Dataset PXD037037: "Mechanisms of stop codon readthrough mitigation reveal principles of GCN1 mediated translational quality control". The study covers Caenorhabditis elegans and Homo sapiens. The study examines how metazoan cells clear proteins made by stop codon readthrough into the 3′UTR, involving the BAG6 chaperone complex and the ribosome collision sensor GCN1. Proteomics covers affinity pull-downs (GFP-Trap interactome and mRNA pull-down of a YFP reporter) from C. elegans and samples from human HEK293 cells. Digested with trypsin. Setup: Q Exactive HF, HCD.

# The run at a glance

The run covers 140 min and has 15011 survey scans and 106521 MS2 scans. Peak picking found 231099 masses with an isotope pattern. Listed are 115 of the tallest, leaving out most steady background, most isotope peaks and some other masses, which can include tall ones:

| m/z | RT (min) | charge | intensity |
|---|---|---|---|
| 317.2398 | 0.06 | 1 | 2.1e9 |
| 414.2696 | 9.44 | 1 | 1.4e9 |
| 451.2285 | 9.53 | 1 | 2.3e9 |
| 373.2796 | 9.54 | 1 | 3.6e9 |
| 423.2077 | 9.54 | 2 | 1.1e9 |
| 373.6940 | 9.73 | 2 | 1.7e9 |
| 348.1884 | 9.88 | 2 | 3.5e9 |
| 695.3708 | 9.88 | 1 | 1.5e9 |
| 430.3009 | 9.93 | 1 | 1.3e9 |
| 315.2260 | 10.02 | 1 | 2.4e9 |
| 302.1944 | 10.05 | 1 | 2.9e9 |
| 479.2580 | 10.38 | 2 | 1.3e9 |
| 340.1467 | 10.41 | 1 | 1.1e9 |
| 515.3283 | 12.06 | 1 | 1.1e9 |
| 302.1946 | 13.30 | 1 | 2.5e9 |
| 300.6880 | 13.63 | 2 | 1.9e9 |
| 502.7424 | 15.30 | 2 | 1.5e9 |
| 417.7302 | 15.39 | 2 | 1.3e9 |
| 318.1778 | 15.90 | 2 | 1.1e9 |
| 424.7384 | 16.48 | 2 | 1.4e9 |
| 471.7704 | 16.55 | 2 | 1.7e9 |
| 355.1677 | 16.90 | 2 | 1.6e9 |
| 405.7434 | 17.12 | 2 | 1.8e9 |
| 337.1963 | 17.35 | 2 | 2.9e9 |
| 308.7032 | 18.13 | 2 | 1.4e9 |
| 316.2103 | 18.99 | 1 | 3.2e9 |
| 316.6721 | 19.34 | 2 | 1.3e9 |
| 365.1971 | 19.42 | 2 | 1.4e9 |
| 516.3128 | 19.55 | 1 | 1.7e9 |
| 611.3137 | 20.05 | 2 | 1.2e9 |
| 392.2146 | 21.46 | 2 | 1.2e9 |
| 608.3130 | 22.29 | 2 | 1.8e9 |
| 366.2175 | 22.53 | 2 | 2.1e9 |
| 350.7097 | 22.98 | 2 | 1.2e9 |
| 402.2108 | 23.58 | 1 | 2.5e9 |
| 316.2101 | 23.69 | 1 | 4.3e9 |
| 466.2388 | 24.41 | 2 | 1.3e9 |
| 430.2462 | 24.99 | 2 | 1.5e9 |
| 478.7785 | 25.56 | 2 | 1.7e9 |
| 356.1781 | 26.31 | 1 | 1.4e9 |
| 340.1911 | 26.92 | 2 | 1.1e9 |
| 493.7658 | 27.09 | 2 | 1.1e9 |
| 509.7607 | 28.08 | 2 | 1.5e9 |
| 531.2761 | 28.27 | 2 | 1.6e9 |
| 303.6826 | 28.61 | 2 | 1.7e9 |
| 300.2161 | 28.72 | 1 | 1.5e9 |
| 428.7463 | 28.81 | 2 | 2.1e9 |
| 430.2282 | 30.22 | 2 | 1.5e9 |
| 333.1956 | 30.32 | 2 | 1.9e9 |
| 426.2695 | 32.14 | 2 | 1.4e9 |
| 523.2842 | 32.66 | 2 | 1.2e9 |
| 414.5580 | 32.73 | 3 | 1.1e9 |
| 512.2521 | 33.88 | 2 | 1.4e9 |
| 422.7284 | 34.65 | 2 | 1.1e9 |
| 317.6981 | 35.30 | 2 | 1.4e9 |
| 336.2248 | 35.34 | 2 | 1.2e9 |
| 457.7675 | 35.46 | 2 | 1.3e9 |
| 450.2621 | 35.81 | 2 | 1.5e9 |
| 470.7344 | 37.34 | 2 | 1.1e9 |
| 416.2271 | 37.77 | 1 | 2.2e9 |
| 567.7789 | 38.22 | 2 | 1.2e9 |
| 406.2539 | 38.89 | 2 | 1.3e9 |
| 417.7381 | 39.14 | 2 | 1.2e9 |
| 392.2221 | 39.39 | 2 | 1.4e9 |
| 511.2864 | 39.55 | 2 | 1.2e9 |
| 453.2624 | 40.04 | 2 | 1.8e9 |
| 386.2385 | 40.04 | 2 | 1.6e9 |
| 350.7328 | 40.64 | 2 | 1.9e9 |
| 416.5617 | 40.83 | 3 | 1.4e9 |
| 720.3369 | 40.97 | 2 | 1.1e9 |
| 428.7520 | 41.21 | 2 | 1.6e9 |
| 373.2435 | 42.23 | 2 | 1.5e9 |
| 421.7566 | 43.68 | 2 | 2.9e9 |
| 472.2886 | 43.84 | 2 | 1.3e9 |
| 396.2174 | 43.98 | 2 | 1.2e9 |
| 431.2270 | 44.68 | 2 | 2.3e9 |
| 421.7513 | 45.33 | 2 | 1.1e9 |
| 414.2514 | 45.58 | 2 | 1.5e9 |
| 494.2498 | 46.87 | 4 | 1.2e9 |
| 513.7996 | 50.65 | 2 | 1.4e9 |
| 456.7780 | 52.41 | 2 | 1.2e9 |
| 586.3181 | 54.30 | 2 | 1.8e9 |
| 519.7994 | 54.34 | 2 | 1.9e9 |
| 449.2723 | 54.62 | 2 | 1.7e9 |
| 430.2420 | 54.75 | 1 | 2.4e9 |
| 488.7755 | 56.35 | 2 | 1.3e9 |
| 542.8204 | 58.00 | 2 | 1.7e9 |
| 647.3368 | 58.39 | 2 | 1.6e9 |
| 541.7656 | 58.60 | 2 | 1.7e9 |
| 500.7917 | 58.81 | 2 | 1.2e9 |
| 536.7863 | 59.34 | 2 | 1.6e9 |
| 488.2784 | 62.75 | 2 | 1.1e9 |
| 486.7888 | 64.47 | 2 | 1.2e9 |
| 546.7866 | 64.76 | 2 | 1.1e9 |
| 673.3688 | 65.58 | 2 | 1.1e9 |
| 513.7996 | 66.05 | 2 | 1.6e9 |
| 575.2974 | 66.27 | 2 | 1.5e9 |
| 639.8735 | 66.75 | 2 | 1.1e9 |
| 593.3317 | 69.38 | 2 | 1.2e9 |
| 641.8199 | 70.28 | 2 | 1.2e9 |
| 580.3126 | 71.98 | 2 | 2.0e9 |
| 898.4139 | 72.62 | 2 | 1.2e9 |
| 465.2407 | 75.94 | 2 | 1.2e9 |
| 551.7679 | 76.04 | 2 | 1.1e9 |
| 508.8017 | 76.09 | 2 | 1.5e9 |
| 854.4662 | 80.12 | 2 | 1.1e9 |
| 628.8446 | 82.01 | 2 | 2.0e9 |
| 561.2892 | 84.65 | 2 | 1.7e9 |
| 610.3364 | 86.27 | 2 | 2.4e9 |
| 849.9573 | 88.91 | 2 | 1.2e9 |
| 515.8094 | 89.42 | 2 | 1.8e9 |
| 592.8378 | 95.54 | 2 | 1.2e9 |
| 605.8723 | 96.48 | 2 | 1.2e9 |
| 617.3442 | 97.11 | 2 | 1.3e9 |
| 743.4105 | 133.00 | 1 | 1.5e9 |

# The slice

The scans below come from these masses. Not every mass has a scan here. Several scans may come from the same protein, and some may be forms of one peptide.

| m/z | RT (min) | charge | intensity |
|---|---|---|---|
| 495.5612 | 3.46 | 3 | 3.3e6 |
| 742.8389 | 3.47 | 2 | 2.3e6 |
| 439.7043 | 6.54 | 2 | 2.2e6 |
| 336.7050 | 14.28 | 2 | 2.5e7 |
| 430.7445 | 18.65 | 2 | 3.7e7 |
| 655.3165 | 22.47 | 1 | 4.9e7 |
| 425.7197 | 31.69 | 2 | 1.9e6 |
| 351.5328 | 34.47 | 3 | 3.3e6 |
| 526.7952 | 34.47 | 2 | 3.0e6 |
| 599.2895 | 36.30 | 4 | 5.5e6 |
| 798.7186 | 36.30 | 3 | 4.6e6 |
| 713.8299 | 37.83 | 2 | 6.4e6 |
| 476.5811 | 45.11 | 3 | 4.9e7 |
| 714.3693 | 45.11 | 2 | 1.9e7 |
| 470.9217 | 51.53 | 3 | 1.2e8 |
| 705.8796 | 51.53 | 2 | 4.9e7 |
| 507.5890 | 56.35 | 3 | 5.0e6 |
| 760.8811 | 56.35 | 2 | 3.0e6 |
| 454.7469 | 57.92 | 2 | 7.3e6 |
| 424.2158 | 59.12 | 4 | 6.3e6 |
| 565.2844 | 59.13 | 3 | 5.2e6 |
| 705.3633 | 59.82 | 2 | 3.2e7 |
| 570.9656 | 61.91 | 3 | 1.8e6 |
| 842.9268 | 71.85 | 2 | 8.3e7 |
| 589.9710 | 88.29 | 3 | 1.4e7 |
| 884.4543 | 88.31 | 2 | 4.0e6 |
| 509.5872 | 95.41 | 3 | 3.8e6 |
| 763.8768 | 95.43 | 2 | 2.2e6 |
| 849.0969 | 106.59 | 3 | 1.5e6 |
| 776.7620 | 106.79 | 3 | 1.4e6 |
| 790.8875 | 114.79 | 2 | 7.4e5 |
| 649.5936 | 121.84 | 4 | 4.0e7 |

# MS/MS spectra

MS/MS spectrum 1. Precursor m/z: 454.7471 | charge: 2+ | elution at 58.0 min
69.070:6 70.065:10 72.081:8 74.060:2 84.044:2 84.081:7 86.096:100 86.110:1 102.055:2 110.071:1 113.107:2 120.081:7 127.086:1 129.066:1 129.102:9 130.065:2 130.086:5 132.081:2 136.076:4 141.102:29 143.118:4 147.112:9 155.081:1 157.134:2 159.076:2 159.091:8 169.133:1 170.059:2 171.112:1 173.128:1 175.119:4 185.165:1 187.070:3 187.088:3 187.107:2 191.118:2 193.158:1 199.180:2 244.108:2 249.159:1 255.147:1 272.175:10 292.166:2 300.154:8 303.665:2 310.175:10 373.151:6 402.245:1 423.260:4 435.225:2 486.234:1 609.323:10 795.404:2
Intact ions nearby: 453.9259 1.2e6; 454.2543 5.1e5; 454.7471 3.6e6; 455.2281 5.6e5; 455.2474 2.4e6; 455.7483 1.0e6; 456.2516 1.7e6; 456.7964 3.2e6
Assigned peaks: {"86.096": "imm(L/I)", "272.175": "a2", "609.323": "y5", "310.175": "y2", "147.112": "y1", "129.102": "y1-18", "300.154": "int. GEL", "159.091": "imm(W)", "84.081": "imm(K-17)", "373.151": "int. WGE", "130.086": "y1-17", "423.260": "y3", "136.076": "imm(Y)", "187.070": "int. GE", "84.044": "imm(E-18)", "795.404": "y6", "292.166": "y2-18", "102.055": "imm(E)", "244.108": "int. WG", "159.076": "int. GE-28", "486.234": "b4"}
Plausible peptides:
1) IWGELYK, probability 98%
From: Nucleolar GTP-binding protein 2 (GNL2, Q13823, Homo sapiens)

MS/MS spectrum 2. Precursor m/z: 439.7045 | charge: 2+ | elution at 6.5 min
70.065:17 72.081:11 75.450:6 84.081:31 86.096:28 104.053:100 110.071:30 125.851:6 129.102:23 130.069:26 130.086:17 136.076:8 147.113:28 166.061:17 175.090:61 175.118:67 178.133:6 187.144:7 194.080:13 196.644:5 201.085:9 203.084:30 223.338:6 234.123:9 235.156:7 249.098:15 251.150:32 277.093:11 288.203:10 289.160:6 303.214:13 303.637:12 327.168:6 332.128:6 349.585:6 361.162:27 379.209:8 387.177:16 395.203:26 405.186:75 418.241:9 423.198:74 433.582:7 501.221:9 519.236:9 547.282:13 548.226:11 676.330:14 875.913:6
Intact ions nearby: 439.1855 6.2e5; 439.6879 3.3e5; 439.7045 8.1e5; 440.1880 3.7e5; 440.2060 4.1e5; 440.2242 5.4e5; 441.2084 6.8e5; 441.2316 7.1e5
Assigned peaks: {"104.053": "imm(M)", "175.090": "a2", "84.081": "imm(K-17)", "203.084": "b2", "147.113": "y1", "129.102": "y1-18", "130.086": "y1-17", "676.330": "y5", "547.282": "y4", "303.214": "y2", "418.241": "y3", "332.128": "b3"}
Plausible peptides:
1) MAEEDRK, probability 99%
From: Pre-mRNA-splicing factor ATP-dependent RNA helicase DHX16 (DHX16, O60231, Homo sapiens)

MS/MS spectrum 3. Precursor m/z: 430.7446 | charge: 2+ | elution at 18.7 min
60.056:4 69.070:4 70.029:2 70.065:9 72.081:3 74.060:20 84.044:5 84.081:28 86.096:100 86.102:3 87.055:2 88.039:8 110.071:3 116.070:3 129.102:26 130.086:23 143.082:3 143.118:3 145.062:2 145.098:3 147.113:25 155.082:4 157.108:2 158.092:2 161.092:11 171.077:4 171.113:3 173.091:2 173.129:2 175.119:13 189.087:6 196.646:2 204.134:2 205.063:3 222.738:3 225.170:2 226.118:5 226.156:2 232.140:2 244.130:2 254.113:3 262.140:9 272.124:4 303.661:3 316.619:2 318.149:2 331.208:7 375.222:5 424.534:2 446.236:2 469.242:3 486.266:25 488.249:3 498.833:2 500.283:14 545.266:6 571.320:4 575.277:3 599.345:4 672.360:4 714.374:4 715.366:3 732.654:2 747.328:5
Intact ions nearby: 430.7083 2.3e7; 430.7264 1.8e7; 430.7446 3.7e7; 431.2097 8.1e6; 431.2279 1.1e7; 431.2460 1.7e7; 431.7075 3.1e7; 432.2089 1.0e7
Assigned peaks: {"86.096": "imm(L/I)", "84.081": "imm(K-17)", "129.102": "y1-18", "486.266": "b4", "147.113": "y1", "130.086": "y1-17", "74.060": "imm(T)", "262.140": "y2", "88.039": "imm(D)", "375.222": "y3", "714.374": "b6", "599.345": "b5", "469.242": "b4-17", "244.130": "y2-18"}
Plausible peptides:
1) RLTDLDK, probability 60%

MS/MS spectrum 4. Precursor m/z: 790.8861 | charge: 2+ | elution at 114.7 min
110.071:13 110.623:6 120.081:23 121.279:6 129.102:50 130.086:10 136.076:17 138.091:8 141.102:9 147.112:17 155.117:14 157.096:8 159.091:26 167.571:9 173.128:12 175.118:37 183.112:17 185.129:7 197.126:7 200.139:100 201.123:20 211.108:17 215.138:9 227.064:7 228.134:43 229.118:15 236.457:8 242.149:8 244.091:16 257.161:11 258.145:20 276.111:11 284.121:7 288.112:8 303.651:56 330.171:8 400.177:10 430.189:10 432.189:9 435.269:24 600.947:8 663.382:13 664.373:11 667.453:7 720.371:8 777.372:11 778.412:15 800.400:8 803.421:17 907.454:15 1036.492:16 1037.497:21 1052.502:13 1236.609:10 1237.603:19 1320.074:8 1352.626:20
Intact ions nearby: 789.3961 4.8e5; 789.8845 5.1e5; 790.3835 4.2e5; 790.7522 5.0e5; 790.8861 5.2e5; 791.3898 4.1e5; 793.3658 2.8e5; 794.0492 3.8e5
Assigned peaks: -
Plausible peptides: not identified

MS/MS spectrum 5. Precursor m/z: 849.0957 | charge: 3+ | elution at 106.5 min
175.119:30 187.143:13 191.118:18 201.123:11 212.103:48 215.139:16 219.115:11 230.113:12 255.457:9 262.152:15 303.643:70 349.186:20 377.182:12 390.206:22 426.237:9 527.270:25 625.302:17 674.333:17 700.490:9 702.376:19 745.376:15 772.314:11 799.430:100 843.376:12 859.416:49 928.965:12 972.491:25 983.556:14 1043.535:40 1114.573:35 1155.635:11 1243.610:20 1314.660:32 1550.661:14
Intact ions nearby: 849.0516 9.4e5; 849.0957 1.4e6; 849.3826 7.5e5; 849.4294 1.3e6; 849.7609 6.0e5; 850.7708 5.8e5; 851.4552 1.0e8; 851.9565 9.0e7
Assigned peaks: {"859.416": "y7", "212.103": "b3-18", "1043.535": "y9", "1114.573": "y10", "1314.660": "y12", "175.119": "y1", "527.270": "y4", "972.491": "y8", "390.206": "y3", "349.186": "a4", "1243.610": "y11", "674.333": "y5", "215.139": "int. TL", "745.376": "y6", "262.152": "y2", "187.143": "int. TL-28", "230.113": "b3", "377.182": "b4", "201.123": "int. VT"}
Plausible peptides:
1) GTAFVTLLNGEQAEAAINAFHQSR, probability 99%
From: Isoform 2 of Ribonucleoprotein PTB-binding 1 (RAVER1, Q8IY67-2, Homo sapiens) (or a close relative)

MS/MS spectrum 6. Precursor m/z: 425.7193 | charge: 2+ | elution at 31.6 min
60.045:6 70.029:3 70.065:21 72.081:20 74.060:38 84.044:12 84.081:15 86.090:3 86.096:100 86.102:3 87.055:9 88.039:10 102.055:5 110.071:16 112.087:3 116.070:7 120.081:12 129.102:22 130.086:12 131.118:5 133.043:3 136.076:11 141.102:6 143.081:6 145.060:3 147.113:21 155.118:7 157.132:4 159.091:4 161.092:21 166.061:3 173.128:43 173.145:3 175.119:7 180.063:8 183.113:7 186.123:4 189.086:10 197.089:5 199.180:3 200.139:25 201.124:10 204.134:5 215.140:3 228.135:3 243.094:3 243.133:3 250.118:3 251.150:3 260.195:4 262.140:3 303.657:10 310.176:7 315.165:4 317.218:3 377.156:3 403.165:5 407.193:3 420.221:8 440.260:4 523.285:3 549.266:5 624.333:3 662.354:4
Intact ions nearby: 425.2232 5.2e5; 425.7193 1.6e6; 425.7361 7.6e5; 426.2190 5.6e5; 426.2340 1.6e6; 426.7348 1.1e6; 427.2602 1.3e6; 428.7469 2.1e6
Assigned peaks: {"86.096": "imm(L/I)", "74.060": "a1", "129.102": "y1-18", "147.113": "y1", "161.092": "a2", "84.081": "imm(K-17)", "130.086": "y1-17", "84.044": "imm(E-18)", "189.086": "b2", "420.221": "y3", "60.045": "imm(S)", "102.055": "imm(E)", "549.266": "y4", "403.165": "int. LEC[+57.0215]", "662.354": "y5", "260.195": "y2", "133.043": "imm(C(cam))"}
Plausible peptides:
1) TSLEC[+57.0215]LK, probability 99%
From: F-box/WD repeat-containing protein 11 (FBXW11, Q9UKB1, Homo sapiens)

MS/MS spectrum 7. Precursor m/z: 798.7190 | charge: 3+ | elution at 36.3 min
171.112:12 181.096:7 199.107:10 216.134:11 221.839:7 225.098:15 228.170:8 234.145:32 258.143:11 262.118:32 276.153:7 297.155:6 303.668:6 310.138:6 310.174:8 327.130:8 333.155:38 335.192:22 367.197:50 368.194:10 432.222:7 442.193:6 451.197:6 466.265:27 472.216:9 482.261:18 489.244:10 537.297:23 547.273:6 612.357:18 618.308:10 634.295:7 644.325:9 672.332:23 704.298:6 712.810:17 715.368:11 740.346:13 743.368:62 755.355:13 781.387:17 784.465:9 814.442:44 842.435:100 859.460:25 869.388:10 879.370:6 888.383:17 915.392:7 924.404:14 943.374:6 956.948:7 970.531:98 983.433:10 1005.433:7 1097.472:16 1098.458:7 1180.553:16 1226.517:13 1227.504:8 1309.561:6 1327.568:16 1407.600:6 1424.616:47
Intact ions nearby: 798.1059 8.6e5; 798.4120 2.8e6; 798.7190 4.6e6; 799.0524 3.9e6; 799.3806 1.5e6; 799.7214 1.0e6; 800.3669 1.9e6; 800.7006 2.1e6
Assigned peaks: {"842.435": "b8", "970.531": "b9", "743.368": "b7", "1424.616": "y12", "814.442": "a8", "234.145": "y2", "672.332": "b6", "335.192": "y3", "482.261": "y4", "712.810": "y12^2", "1327.568": "y11", "1097.472": "y9", "740.346": "y6", "1226.517": "y10", "171.112": "int. VA", "216.134": "y2-18", "715.368": "a7", "199.107": "int. PT", "869.388": "y7", "983.433": "y8", "472.216": "b4", "228.170": "int. VK", "181.096": "int. PT-18", "956.948": "b17^2", "1407.600": "y12-17", "442.193": "int. PTEN", "704.298": "y12-17^2", "1309.561": "y11-18"}
Plausible peptides:
1) ADRETVAVKPTENNEEEFTSK, probability 99%
From: Eukaryotic translation initiation factor 5B (EIF5B, O60841, Homo sapiens)

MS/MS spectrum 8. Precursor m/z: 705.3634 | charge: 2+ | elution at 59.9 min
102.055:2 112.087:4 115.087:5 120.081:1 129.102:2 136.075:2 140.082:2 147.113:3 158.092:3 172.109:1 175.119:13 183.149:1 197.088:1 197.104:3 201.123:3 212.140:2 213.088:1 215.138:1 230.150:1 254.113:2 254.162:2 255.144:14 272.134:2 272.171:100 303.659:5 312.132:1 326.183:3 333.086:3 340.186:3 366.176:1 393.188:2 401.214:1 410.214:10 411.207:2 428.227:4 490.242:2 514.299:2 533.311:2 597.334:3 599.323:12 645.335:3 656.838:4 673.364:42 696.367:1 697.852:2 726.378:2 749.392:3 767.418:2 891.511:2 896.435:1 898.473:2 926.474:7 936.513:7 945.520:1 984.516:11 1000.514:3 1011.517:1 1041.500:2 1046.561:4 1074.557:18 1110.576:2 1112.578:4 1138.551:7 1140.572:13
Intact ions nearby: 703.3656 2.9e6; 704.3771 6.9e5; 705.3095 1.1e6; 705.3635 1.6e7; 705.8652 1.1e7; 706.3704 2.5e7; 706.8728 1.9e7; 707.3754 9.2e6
Assigned peaks: {"272.171": "y2", "673.364": "p-64^2", "1074.557": "b10-64", "255.144": "y2-17", "175.119": "y1", "410.214": "b4", "936.513": "y8-64", "1138.551": "b10", "112.087": "imm(R-17)", "749.392": "b7", "1000.514": "y8", "340.186": "int. PLE", "597.334": "y5-64", "158.092": "y1-17", "726.378": "y6-64", "254.162": "y2-18", "254.113": "b3", "102.055": "imm(E)", "514.299": "y4", "490.242": "b5-17", "393.188": "b4-17", "896.435": "b8", "401.214": "y3", "945.520": "b9-64"}
Plausible peptides:
1) VN[-17.0265]GRPLEM[+15.9949]IEPR, probability 70%
From: Small ribosomal subunit protein uS9 (RPS16, P62249, Homo sapiens), if the peptide is right

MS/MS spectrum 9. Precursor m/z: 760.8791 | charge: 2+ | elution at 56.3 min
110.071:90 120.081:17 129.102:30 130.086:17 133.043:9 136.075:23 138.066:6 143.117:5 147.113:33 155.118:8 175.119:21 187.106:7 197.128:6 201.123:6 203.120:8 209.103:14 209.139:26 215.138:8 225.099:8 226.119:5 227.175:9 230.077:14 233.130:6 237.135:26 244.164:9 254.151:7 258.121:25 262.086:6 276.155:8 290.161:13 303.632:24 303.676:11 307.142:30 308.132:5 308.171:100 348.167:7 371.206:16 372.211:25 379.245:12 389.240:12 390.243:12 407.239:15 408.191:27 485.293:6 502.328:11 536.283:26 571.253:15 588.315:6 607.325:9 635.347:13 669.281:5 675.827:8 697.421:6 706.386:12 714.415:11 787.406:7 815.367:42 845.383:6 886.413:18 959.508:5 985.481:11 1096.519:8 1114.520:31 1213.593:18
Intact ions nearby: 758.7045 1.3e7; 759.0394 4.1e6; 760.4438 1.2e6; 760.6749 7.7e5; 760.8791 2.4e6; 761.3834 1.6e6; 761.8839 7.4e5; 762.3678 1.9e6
Assigned peaks: {"308.171": "b3", "110.071": "imm(H)", "815.367": "y6", "147.113": "y1", "1114.520": "y9", "129.102": "y1-18", "307.142": "y2", "408.191": "y3", "237.135": "int. HV", "536.283": "b5", "209.139": "int. HV-28", "136.075": "imm(Y)", "1213.593": "y10", "886.413": "y7", "120.081": "imm(F)", "130.086": "y1-17", "407.239": "b4", "571.253": "y4", "209.103": "int. AH", "635.347": "b6", "290.161": "b3-18", "706.386": "b7", "379.245": "a4", "985.481": "y8", "133.043": "imm(C(cam))", "675.827": "y11^2", "1096.519": "y9-18", "262.086": "int. TC[+57.0215]", "143.117": "a2"}
Plausible peptides:
1) VAHVEVAPFYTC[+57.0215]K, probability 99%
From: Solute carrier family 53 member 1 (XPR1, Q9UBH6, Homo sapiens)

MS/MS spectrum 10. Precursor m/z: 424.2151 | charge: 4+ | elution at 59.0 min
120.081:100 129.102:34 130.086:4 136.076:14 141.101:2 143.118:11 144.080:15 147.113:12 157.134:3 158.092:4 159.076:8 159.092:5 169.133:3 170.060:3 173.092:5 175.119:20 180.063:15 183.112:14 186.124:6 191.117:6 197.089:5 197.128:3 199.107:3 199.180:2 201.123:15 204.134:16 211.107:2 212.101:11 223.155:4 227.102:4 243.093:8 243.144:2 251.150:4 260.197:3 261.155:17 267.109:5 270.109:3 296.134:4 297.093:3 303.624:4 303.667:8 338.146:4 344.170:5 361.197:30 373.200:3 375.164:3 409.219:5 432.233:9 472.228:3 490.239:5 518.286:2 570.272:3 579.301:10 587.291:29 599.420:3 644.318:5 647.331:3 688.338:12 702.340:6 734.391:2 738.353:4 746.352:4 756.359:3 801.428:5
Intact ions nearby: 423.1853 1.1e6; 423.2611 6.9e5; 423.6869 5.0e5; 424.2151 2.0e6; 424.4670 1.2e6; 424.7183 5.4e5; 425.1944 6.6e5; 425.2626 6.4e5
Assigned peaks: {"120.081": "imm(F)", "361.197": "y2", "587.291": "y4", "175.119": "y1", "201.123": "int. LS", "183.112": "int. LS-18", "688.338": "y5", "159.076": "int. SA", "191.117": "a2", "159.092": "imm(W)", "490.239": "y3", "409.219": "int. HLSA", "344.170": "y2-17", "801.428": "y6", "267.109": "int. EH", "296.134": "int. SAH", "251.150": "int. HL", "338.146": "int. AEH", "738.353": "b7-18", "227.102": "int. PE", "223.155": "int. HL-28", "158.092": "y1-17", "199.107": "int. TP", "756.359": "b7", "472.228": "y3-18", "570.272": "y4-17"}
Plausible peptides:
1) FAEHLSAHITPEWR, probability 99%
From: Solute carrier family 53 member 1 (XPR1, Q9UBH6, Homo sapiens)

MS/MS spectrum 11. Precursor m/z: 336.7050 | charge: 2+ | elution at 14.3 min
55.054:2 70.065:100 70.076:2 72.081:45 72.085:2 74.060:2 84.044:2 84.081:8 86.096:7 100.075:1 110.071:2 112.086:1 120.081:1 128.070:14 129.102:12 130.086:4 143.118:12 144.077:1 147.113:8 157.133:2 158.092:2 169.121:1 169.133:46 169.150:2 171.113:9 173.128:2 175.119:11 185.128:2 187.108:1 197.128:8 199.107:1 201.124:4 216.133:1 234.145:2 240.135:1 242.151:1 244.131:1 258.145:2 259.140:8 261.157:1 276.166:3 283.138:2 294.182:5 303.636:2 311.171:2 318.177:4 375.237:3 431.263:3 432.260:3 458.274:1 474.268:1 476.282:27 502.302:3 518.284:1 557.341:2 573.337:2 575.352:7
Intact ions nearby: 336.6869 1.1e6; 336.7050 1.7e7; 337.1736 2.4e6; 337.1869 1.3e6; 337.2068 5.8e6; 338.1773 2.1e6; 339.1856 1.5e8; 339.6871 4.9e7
Assigned peaks: {"72.081": "imm(V)", "129.102": "y1-18", "143.118": "a2", "171.113": "b2", "147.113": "y1", "84.081": "imm(K-17)", "86.096": "imm(L/I)", "318.177": "y3", "130.086": "y1-17", "431.263": "y4", "502.302": "y5", "573.337": "y6", "242.151": "b3", "187.108": "y2-17", "216.133": "y4^2"}
Plausible peptides:
1) VAAINGK, probability 40%
2) VAALNGK, probability 40%
3) LAGIGNK, probability 15%
From: Solute carrier family 22 member 12 (SLC22A12, Q96S37, Homo sapiens) (or a close relative), if the peptide is right

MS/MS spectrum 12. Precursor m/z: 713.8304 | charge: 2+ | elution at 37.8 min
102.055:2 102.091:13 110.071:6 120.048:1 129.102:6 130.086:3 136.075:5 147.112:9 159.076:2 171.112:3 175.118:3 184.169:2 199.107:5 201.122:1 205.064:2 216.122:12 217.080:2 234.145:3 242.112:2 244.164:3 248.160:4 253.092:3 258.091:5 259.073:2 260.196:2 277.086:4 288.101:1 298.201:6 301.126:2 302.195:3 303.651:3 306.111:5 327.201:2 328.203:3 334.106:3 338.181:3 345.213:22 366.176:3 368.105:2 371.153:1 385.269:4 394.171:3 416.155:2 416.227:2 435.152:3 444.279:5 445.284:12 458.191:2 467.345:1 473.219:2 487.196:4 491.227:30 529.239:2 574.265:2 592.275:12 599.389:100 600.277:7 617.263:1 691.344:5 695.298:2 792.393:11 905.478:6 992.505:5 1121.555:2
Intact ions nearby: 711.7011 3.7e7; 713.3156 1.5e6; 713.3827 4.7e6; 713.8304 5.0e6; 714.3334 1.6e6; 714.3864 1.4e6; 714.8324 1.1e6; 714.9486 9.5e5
Assigned peaks: {"491.227": "y4", "592.275": "y5", "792.393": "y7", "147.112": "y1", "129.102": "y1-18", "905.478": "y8", "992.505": "y9", "306.111": "b3", "691.344": "y6", "394.171": "y3", "234.145": "y2", "130.086": "y1-17", "435.152": "b4", "334.106": "int. GM[+15.9949]E", "159.076": "b2", "1121.555": "y10", "473.219": "y4-18", "574.265": "y5-18", "242.112": "b3-64", "458.191": "b5-64", "102.055": "imm(E)", "288.101": "b3-18", "371.153": "b4-64", "617.263": "b6-18"}
Plausible peptides:
1) TGM[+15.9949]ESLTVTPC[+57.0215]SK, probability 99%
From: Pre-mRNA-splicing factor ATP-dependent RNA helicase DHX16 (DHX16, O60231, Homo sapiens)

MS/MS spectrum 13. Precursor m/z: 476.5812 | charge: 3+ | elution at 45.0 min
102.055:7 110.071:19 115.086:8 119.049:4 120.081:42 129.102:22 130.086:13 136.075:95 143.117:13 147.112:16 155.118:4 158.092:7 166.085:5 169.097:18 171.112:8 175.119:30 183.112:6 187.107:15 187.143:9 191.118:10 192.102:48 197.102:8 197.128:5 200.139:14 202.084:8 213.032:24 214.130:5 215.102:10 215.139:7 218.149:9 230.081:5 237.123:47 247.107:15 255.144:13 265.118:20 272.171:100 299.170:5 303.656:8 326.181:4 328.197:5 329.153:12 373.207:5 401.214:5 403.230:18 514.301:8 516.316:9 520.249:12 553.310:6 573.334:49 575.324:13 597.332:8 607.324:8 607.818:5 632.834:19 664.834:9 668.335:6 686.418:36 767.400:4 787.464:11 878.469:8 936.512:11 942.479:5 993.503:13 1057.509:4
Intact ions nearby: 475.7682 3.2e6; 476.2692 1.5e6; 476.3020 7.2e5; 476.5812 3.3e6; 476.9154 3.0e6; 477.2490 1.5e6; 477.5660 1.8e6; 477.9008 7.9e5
Assigned peaks: {"272.171": "y2", "175.119": "y1", "632.834": "y11-64^2", "187.107": "a2", "575.324": "y10-64^2", "255.144": "y2-17", "936.512": "y8-64", "215.102": "b2", "664.834": "y11^2", "607.324": "y10^2", "597.332": "y5-64", "514.301": "y4", "158.092": "y1-17", "102.055": "imm(E)", "401.214": "y3", "767.400": "b7"}
Plausible peptides:
1) VN[+0.9840]GRPLEM[+15.9949]IEPR, probability 90%
From: Small ribosomal subunit protein uS9 (RPS16, P62249, Homo sapiens)

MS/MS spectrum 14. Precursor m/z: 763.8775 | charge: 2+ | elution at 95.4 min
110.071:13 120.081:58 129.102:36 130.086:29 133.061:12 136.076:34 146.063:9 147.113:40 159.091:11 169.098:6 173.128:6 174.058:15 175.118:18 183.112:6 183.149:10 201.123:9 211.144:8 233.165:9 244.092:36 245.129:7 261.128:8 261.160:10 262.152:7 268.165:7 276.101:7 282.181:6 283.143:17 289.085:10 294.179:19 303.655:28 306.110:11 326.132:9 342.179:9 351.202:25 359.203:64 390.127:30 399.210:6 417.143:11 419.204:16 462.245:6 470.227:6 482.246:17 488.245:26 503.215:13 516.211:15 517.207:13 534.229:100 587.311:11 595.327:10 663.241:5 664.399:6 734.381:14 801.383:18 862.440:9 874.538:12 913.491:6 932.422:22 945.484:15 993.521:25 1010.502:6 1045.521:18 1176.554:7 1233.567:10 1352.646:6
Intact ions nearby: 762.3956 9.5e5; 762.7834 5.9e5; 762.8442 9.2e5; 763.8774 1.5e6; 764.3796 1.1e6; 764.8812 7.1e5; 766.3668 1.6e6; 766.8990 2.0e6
Assigned peaks: {"534.229": "b4", "120.081": "imm(F)", "147.113": "y1", "129.102": "y1-18", "130.086": "y1-17", "351.202": "y3", "993.521": "y9", "932.422": "b8", "294.179": "y2", "801.383": "b7", "1045.521": "b9", "482.246": "y4", "419.204": "b3", "516.211": "b4-18", "517.207": "b4-17", "1233.567": "b11", "595.327": "y5", "1176.554": "b10", "245.129": "int. LM", "268.165": "int. PGL", "1352.646": "y12-18"}
Plausible peptides:
1) RFDDPGLMLMGFK, probability 99%
From: X-ray repair cross-complementing protein 6 (XRCC6, P12956, Homo sapiens)

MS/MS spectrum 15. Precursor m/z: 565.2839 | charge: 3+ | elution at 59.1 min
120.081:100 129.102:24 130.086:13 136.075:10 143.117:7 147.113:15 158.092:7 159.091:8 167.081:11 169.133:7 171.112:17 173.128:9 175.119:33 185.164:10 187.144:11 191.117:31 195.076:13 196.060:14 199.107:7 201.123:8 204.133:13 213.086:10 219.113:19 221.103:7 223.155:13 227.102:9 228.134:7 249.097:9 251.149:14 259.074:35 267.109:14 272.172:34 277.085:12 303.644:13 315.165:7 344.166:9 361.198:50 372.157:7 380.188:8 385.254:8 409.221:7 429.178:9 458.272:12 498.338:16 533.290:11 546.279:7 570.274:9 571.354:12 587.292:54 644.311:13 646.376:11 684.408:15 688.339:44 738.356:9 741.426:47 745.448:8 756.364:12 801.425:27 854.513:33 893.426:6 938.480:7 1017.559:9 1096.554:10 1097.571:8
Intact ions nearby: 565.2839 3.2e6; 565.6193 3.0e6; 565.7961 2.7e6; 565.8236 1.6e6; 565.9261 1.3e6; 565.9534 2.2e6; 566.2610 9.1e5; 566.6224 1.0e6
Same neutral mass as scan 10, at another charge and at about the same time. The peaks in common include scan 10's b7, y1, y2, y4, y5 and y6.
Assigned peaks: {"120.081": "imm(F)", "587.292": "y4", "361.198": "y2", "688.339": "y5", "175.119": "y1", "191.117": "a2", "801.425": "y6", "219.113": "b2", "171.112": "int. TP-28", "251.149": "int. HL", "267.109": "int. EH", "223.155": "int. HL-28", "756.364": "b7", "1096.554": "y9", "173.128": "int. LS-28", "249.097": "int. EH-18", "227.102": "int. PE", "738.356": "b7-18", "159.091": "imm(W)", "201.123": "int. LS", "938.480": "y7", "199.107": "int. TP", "409.221": "int. HLSA", "158.092": "y1-17", "893.426": "b8"}
Plausible peptides:
1) FAEHLSAHITPEWR, probability 99%
From: Solute carrier family 53 member 1 (XPR1, Q9UBH6, Homo sapiens)

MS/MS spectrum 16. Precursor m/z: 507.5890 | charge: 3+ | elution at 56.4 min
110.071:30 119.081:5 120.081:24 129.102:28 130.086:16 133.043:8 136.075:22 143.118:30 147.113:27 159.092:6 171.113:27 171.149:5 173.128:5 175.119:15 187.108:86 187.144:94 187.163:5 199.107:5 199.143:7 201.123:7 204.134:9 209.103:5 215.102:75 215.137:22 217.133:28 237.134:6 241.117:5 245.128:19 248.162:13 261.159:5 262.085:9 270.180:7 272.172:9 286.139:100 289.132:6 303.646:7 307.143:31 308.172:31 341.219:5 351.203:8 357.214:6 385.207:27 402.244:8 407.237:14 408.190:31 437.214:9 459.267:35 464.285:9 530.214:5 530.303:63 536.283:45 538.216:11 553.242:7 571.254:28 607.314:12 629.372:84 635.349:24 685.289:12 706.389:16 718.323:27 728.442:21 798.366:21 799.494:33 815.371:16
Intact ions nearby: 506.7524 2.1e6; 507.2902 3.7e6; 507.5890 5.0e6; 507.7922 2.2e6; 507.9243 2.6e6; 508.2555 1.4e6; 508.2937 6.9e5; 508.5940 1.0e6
Same neutral mass as scan 9, at another charge and at about the same time. Recurring here: that scan's b5, b6, b7, y1, y2, y3, y4 and y6.
Assigned peaks: {"536.283": "b5", "307.143": "y2", "408.190": "y3", "308.172": "b3", "110.071": "imm(H)", "143.118": "a2", "129.102": "y1-18", "571.254": "y4", "171.113": "b2", "718.323": "y5", "147.113": "y1", "635.349": "b6", "120.081": "imm(F)", "136.075": "imm(Y)", "130.086": "y1-17", "815.371": "y6", "706.389": "b7", "407.237": "b4", "437.214": "int. AHVE", "133.043": "imm(C(cam))", "553.242": "y4-18", "289.132": "y2-18"}
Plausible peptides:
1) VAHVEVAPFYTC[+57.0215]K, probability 99%
From: Solute carrier family 53 member 1 (XPR1, Q9UBH6, Homo sapiens)

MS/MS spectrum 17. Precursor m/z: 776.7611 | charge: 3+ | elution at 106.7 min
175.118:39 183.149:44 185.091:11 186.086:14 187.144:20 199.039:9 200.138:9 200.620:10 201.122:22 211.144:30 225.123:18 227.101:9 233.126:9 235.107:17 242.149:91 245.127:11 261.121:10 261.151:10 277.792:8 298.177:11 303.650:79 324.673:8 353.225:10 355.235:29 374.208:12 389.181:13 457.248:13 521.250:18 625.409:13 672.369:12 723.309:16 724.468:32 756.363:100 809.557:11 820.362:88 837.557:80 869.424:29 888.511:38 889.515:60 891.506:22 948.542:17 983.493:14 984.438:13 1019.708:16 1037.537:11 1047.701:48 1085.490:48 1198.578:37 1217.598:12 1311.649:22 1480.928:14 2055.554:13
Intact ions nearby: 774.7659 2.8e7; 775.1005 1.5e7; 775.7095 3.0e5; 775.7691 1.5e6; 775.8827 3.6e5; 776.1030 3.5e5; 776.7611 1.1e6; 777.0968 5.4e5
Assigned peaks: {"756.363": "y7-64", "820.362": "y7", "837.557": "b7", "1047.701": "b9", "175.118": "y1", "724.468": "b6", "521.250": "y4", "723.309": "y6", "983.493": "y9-64", "625.409": "b5", "1217.598": "y11-64", "672.369": "int. PIYANL", "374.208": "y3", "298.177": "int. LPS", "809.557": "a7"}
Plausible peptides:
1) IRELLVLPIYANLPSDM[+15.9949]QAR, probability 90%
From: Pre-mRNA-splicing factor ATP-dependent RNA helicase DHX16 (DHX16, O60231, Homo sapiens)
Likely interfering peptide: LQIITDFDMTLSR, 2+, precursor 776.90. Ions: b2 242.149, b3 355.235, y7 869.424, y9 1085.490, y10 1198.578

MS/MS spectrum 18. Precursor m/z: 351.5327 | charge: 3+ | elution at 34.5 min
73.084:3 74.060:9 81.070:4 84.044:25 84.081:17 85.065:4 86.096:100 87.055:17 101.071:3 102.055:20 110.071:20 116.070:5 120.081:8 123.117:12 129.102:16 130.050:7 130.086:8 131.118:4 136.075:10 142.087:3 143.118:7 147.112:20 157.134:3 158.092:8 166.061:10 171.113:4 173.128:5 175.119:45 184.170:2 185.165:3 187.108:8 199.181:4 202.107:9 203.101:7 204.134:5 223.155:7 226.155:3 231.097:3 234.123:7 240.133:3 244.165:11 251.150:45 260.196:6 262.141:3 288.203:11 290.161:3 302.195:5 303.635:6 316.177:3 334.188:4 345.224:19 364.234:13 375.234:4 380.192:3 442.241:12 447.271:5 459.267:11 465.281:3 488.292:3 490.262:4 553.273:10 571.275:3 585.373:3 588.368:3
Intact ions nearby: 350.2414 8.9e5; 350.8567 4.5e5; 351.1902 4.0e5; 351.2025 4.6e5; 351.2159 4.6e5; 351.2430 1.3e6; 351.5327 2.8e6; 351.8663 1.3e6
Assigned peaks: {"86.096": "imm(L/I)", "251.150": "b2", "175.119": "y1", "84.044": "imm(E-18)", "102.055": "imm(E)", "110.071": "imm(H)", "345.224": "y3", "87.055": "imm(N)", "364.234": "b3", "442.241": "y4-17", "459.267": "y4", "288.203": "y2", "74.060": "imm(T)", "158.092": "y1-17", "203.101": "int. TE-28", "143.118": "int. GI-28", "223.155": "a2", "447.271": "b4-18", "171.113": "int. GI", "231.097": "int. TE", "465.281": "b4"}
Plausible peptides:
1) IHLTENGIR, probability 99%
From: Leucine--tRNA ligase, cytoplasmic (LARS1, Q9P2J5, Homo sapiens)

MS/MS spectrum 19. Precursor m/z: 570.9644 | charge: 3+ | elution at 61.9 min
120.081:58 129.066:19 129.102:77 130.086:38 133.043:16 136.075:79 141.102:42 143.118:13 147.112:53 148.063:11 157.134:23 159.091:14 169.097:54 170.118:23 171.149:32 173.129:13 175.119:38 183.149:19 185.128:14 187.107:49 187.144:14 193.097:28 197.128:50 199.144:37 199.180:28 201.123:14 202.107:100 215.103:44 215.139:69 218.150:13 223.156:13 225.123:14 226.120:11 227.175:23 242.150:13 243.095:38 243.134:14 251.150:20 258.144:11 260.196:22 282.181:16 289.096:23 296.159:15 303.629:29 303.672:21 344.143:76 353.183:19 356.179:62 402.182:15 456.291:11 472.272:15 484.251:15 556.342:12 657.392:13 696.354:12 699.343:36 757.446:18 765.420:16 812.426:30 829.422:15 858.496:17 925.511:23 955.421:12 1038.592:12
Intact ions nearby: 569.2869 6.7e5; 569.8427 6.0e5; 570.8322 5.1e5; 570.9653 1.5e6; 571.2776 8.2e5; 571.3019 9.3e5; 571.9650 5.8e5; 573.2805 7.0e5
Assigned peaks: {"129.102": "y1-18", "215.139": "a2", "147.112": "y1", "130.086": "y1-17", "699.343": "y6", "812.426": "y7", "925.511": "y8", "133.043": "imm(C(cam))", "484.251": "y4", "296.159": "b3-18", "225.123": "b2-18", "201.123": "y2-17", "243.134": "b2", "218.150": "y2", "1038.592": "y9"}
Plausible peptides:
1) ELAAC[+57.0215]QLLISQHEAK, probability 99%
From: Kinesin heavy chain isoform 5C (KIF5C, O60282, Homo sapiens)

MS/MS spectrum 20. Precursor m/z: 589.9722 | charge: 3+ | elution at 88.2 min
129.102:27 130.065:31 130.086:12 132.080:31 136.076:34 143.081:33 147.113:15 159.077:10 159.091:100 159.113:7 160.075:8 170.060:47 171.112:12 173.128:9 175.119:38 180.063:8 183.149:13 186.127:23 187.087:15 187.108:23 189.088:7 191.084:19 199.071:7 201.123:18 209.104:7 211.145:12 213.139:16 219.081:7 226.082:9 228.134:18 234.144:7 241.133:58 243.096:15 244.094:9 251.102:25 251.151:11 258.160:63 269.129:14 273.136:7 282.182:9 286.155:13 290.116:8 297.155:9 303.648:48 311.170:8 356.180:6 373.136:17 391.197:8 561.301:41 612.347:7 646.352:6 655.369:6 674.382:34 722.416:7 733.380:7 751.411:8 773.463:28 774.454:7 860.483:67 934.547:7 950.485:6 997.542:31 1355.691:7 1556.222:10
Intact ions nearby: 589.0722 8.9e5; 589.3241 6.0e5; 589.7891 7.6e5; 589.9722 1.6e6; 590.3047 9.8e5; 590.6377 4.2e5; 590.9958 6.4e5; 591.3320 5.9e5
Assigned peaks: {"159.091": "imm(W)", "860.483": "y8", "258.160": "a2", "561.301": "y5", "175.119": "y1", "674.382": "y6", "997.542": "y9", "373.136": "int. QDE", "286.155": "b2", "391.197": "y3"}
Plausible peptides:
1) WVQDELHSVLGLSER, probability 99%
From: Pre-mRNA-splicing factor ATP-dependent RNA helicase DHX16 (DHX16, O60231, Homo sapiens)

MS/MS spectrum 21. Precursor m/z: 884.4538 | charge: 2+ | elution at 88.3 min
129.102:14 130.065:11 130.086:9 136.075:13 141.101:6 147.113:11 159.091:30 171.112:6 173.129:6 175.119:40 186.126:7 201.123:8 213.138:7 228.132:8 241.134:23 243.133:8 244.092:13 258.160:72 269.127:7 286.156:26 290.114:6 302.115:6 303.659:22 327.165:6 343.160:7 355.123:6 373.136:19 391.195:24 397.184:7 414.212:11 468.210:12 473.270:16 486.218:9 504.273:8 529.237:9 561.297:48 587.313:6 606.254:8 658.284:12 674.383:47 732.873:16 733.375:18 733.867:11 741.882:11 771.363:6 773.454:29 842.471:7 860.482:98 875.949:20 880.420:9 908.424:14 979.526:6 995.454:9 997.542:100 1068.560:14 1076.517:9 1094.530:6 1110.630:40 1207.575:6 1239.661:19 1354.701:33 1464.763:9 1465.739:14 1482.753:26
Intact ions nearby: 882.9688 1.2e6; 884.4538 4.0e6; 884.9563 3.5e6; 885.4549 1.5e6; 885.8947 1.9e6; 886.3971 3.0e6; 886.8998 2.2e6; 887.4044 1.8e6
The same neutral mass as scan 20, at another charge and at about the same time. The peaks in common include scan 20's b2, y1, y3, y5, y6, y8 and y9.
Assigned peaks: {"997.542": "y9", "860.482": "y8", "258.160": "a2", "561.297": "y5", "674.383": "y6", "175.119": "y1", "1110.630": "y10", "1354.701": "y12", "159.091": "imm(W)", "773.454": "y7", "286.156": "b2", "1482.753": "y13", "391.195": "y3", "875.949": "p-17^2", "1239.661": "y11", "373.136": "int. QDE", "733.375": "y13-17^2", "732.873": "b13^2", "908.424": "b7", "1465.739": "y13-17", "244.092": "int. QD", "658.284": "b5", "414.212": "b3", "741.882": "y13^2", "1076.517": "b9-18", "486.218": "int. QDEL", "529.237": "b4", "1464.763": "b13", "995.454": "b8", "504.273": "y4", "201.123": "int. LS", "243.133": "int. EL", "228.132": "int. VQ", "343.160": "int. VQD", "397.184": "b3-17", "842.471": "y8-18", "173.129": "int. LS-28", "171.112": "int. LG", "979.526": "y9-18", "355.123": "int. QDE-18", "1094.530": "b9", "771.363": "b6"}
Plausible peptides:
1) WVQDELHSVLGLSER, probability 99%
From: Pre-mRNA-splicing factor ATP-dependent RNA helicase DHX16 (DHX16, O60231, Homo sapiens)

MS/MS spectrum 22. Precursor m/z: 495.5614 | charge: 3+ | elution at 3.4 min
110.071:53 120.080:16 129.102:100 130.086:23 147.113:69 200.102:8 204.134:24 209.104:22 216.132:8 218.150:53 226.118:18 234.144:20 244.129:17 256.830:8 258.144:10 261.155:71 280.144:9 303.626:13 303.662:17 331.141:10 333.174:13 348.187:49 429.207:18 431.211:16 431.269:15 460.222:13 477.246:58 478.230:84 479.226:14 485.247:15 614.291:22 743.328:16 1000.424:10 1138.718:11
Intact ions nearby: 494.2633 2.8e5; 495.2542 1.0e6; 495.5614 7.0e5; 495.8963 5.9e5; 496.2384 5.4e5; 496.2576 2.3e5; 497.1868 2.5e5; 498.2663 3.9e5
Assigned peaks: {"129.102": "y1-18", "261.155": "y2", "147.113": "y1", "110.071": "imm(H)", "348.187": "y3", "130.086": "y1-17", "614.291": "b5", "244.129": "y2-17", "743.328": "b6", "485.247": "b4", "1000.424": "b8", "200.102": "b2"}
Plausible peptides:
1) AQREEEQEHSNK, probability 99%
From: Nucleolar GTP-binding protein 2 (GNL2, Q13823, Homo sapiens)

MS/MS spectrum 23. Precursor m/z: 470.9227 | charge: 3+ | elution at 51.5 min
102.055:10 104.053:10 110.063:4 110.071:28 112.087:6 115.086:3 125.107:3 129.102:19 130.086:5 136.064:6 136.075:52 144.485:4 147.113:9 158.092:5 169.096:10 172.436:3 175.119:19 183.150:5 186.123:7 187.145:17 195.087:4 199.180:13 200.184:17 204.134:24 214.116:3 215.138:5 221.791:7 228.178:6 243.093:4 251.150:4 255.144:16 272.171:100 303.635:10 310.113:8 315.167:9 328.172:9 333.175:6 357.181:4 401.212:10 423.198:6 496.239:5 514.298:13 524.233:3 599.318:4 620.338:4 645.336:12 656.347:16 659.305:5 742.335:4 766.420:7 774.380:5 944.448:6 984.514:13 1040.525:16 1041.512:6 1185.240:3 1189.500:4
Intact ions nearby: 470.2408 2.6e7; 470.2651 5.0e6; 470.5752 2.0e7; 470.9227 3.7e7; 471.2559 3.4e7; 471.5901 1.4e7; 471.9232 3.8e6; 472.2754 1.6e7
Against scan 13, the neutral mass is about 16.98 Da lighter. The peaks in common include scan 13's y1, y2, y3 and y4. Shifted by that mass, divided by the ion's charge: scan 13's y11^2 to 656.347.
Assigned peaks: {"272.171": "y2", "175.119": "y1", "255.144": "y2-17", "656.347": "y11^2", "514.298": "y4", "984.514": "y8", "645.336": "y5", "104.053": "imm(M)", "401.212": "y3", "102.055": "imm(E)", "328.172": "int. NGR", "186.123": "a2", "766.420": "b7", "112.087": "imm(R-17)", "158.092": "y1-17", "774.380": "y6", "599.318": "y10^2", "214.116": "b2"}
Plausible peptides:
1) VNGRPLEMIEPR, probability 99%
From: Small ribosomal subunit protein uS9 (RPS16, P62249, Homo sapiens)

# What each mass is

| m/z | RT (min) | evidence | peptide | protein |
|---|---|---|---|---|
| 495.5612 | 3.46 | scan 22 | AQREEEQEHSNK | GNL2 |
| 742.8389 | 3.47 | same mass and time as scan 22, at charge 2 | AQREEEQEHSNK | GNL2 |
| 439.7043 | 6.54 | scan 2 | MAEEDRK | DHX16 |
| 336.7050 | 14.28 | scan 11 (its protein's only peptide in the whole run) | VAAINGK (only a guess) | SLC22A12 (or a close relative), if the peptide is right (rests on one peptide) |
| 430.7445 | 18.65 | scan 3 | RLTDLDK (uncertain) | - |
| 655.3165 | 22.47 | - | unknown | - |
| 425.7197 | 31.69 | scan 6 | TSLEC[+57.0215]LK | FBXW11 |
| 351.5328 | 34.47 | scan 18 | IHLTENGIR | LARS1 |
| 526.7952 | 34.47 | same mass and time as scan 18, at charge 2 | IHLTENGIR | LARS1 |
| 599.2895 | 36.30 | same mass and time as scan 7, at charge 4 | ADRETVAVKPTENNEEEFTSK | EIF5B |
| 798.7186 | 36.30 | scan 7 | ADRETVAVKPTENNEEEFTSK | EIF5B |
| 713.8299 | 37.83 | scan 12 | TGM[+15.9949]ESLTVTPC[+57.0215]SK | DHX16 |
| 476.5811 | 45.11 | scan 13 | VN[+0.9840]GRPLEM[+15.9949]IEPR | RPS16 |
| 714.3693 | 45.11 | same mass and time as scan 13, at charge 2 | VN[+0.9840]GRPLEM[+15.9949]IEPR | RPS16 |
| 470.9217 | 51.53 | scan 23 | VNGRPLEMIEPR | RPS16 |
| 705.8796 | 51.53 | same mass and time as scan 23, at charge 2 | VNGRPLEMIEPR | RPS16 |
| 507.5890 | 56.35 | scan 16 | VAHVEVAPFYTC[+57.0215]K | XPR1 |
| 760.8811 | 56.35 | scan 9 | VAHVEVAPFYTC[+57.0215]K | XPR1 |
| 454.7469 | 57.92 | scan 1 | IWGELYK | GNL2 |
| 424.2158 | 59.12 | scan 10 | FAEHLSAHITPEWR | XPR1 |
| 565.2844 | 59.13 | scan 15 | FAEHLSAHITPEWR | XPR1 |
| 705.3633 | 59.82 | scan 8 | VN[-17.0265]GRPLEM[+15.9949]IEPR (uncertain) | RPS16, if the peptide is right |
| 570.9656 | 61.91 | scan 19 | ELAAC[+57.0215]QLLISQHEAK | KIF5C |
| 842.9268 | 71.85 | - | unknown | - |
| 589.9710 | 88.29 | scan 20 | WVQDELHSVLGLSER | DHX16 |
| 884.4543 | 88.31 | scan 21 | WVQDELHSVLGLSER | DHX16 |
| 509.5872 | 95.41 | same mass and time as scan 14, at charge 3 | RFDDPGLMLMGFK | XRCC6 |
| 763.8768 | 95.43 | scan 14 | RFDDPGLMLMGFK | XRCC6 |
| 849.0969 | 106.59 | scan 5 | GTAFVTLLNGEQAEAAINAFHQSR | RAVER1 (or a close relative) |
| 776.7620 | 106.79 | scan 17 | IRELLVLPIYANLPSDM[+15.9949]QAR | DHX16 |
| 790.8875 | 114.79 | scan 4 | unknown | - |
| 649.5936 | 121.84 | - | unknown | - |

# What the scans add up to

- Scans 1 and 22: 2 peptides of Nucleolar GTP-binding protein 2 (GNL2, Q13823, Homo sapiens). These scans cover residues 206-212 and 661-672 of its 731 residues.
- Scans 2, 12, 17, 20 and 21: 4 peptides of Pre-mRNA-splicing factor ATP-dependent RNA helicase DHX16 (DHX16, O60231, Homo sapiens). These scans cover residues 10-24, 214-220, 639-658 and 704-716 of its 1041 residues.
- Scans 9, 10, 15 and 16: 2 peptides of Solute carrier family 53 member 1 (XPR1, Q9UBH6, Homo sapiens). These scans cover residues 3-16 and 177-189 of its 696 residues.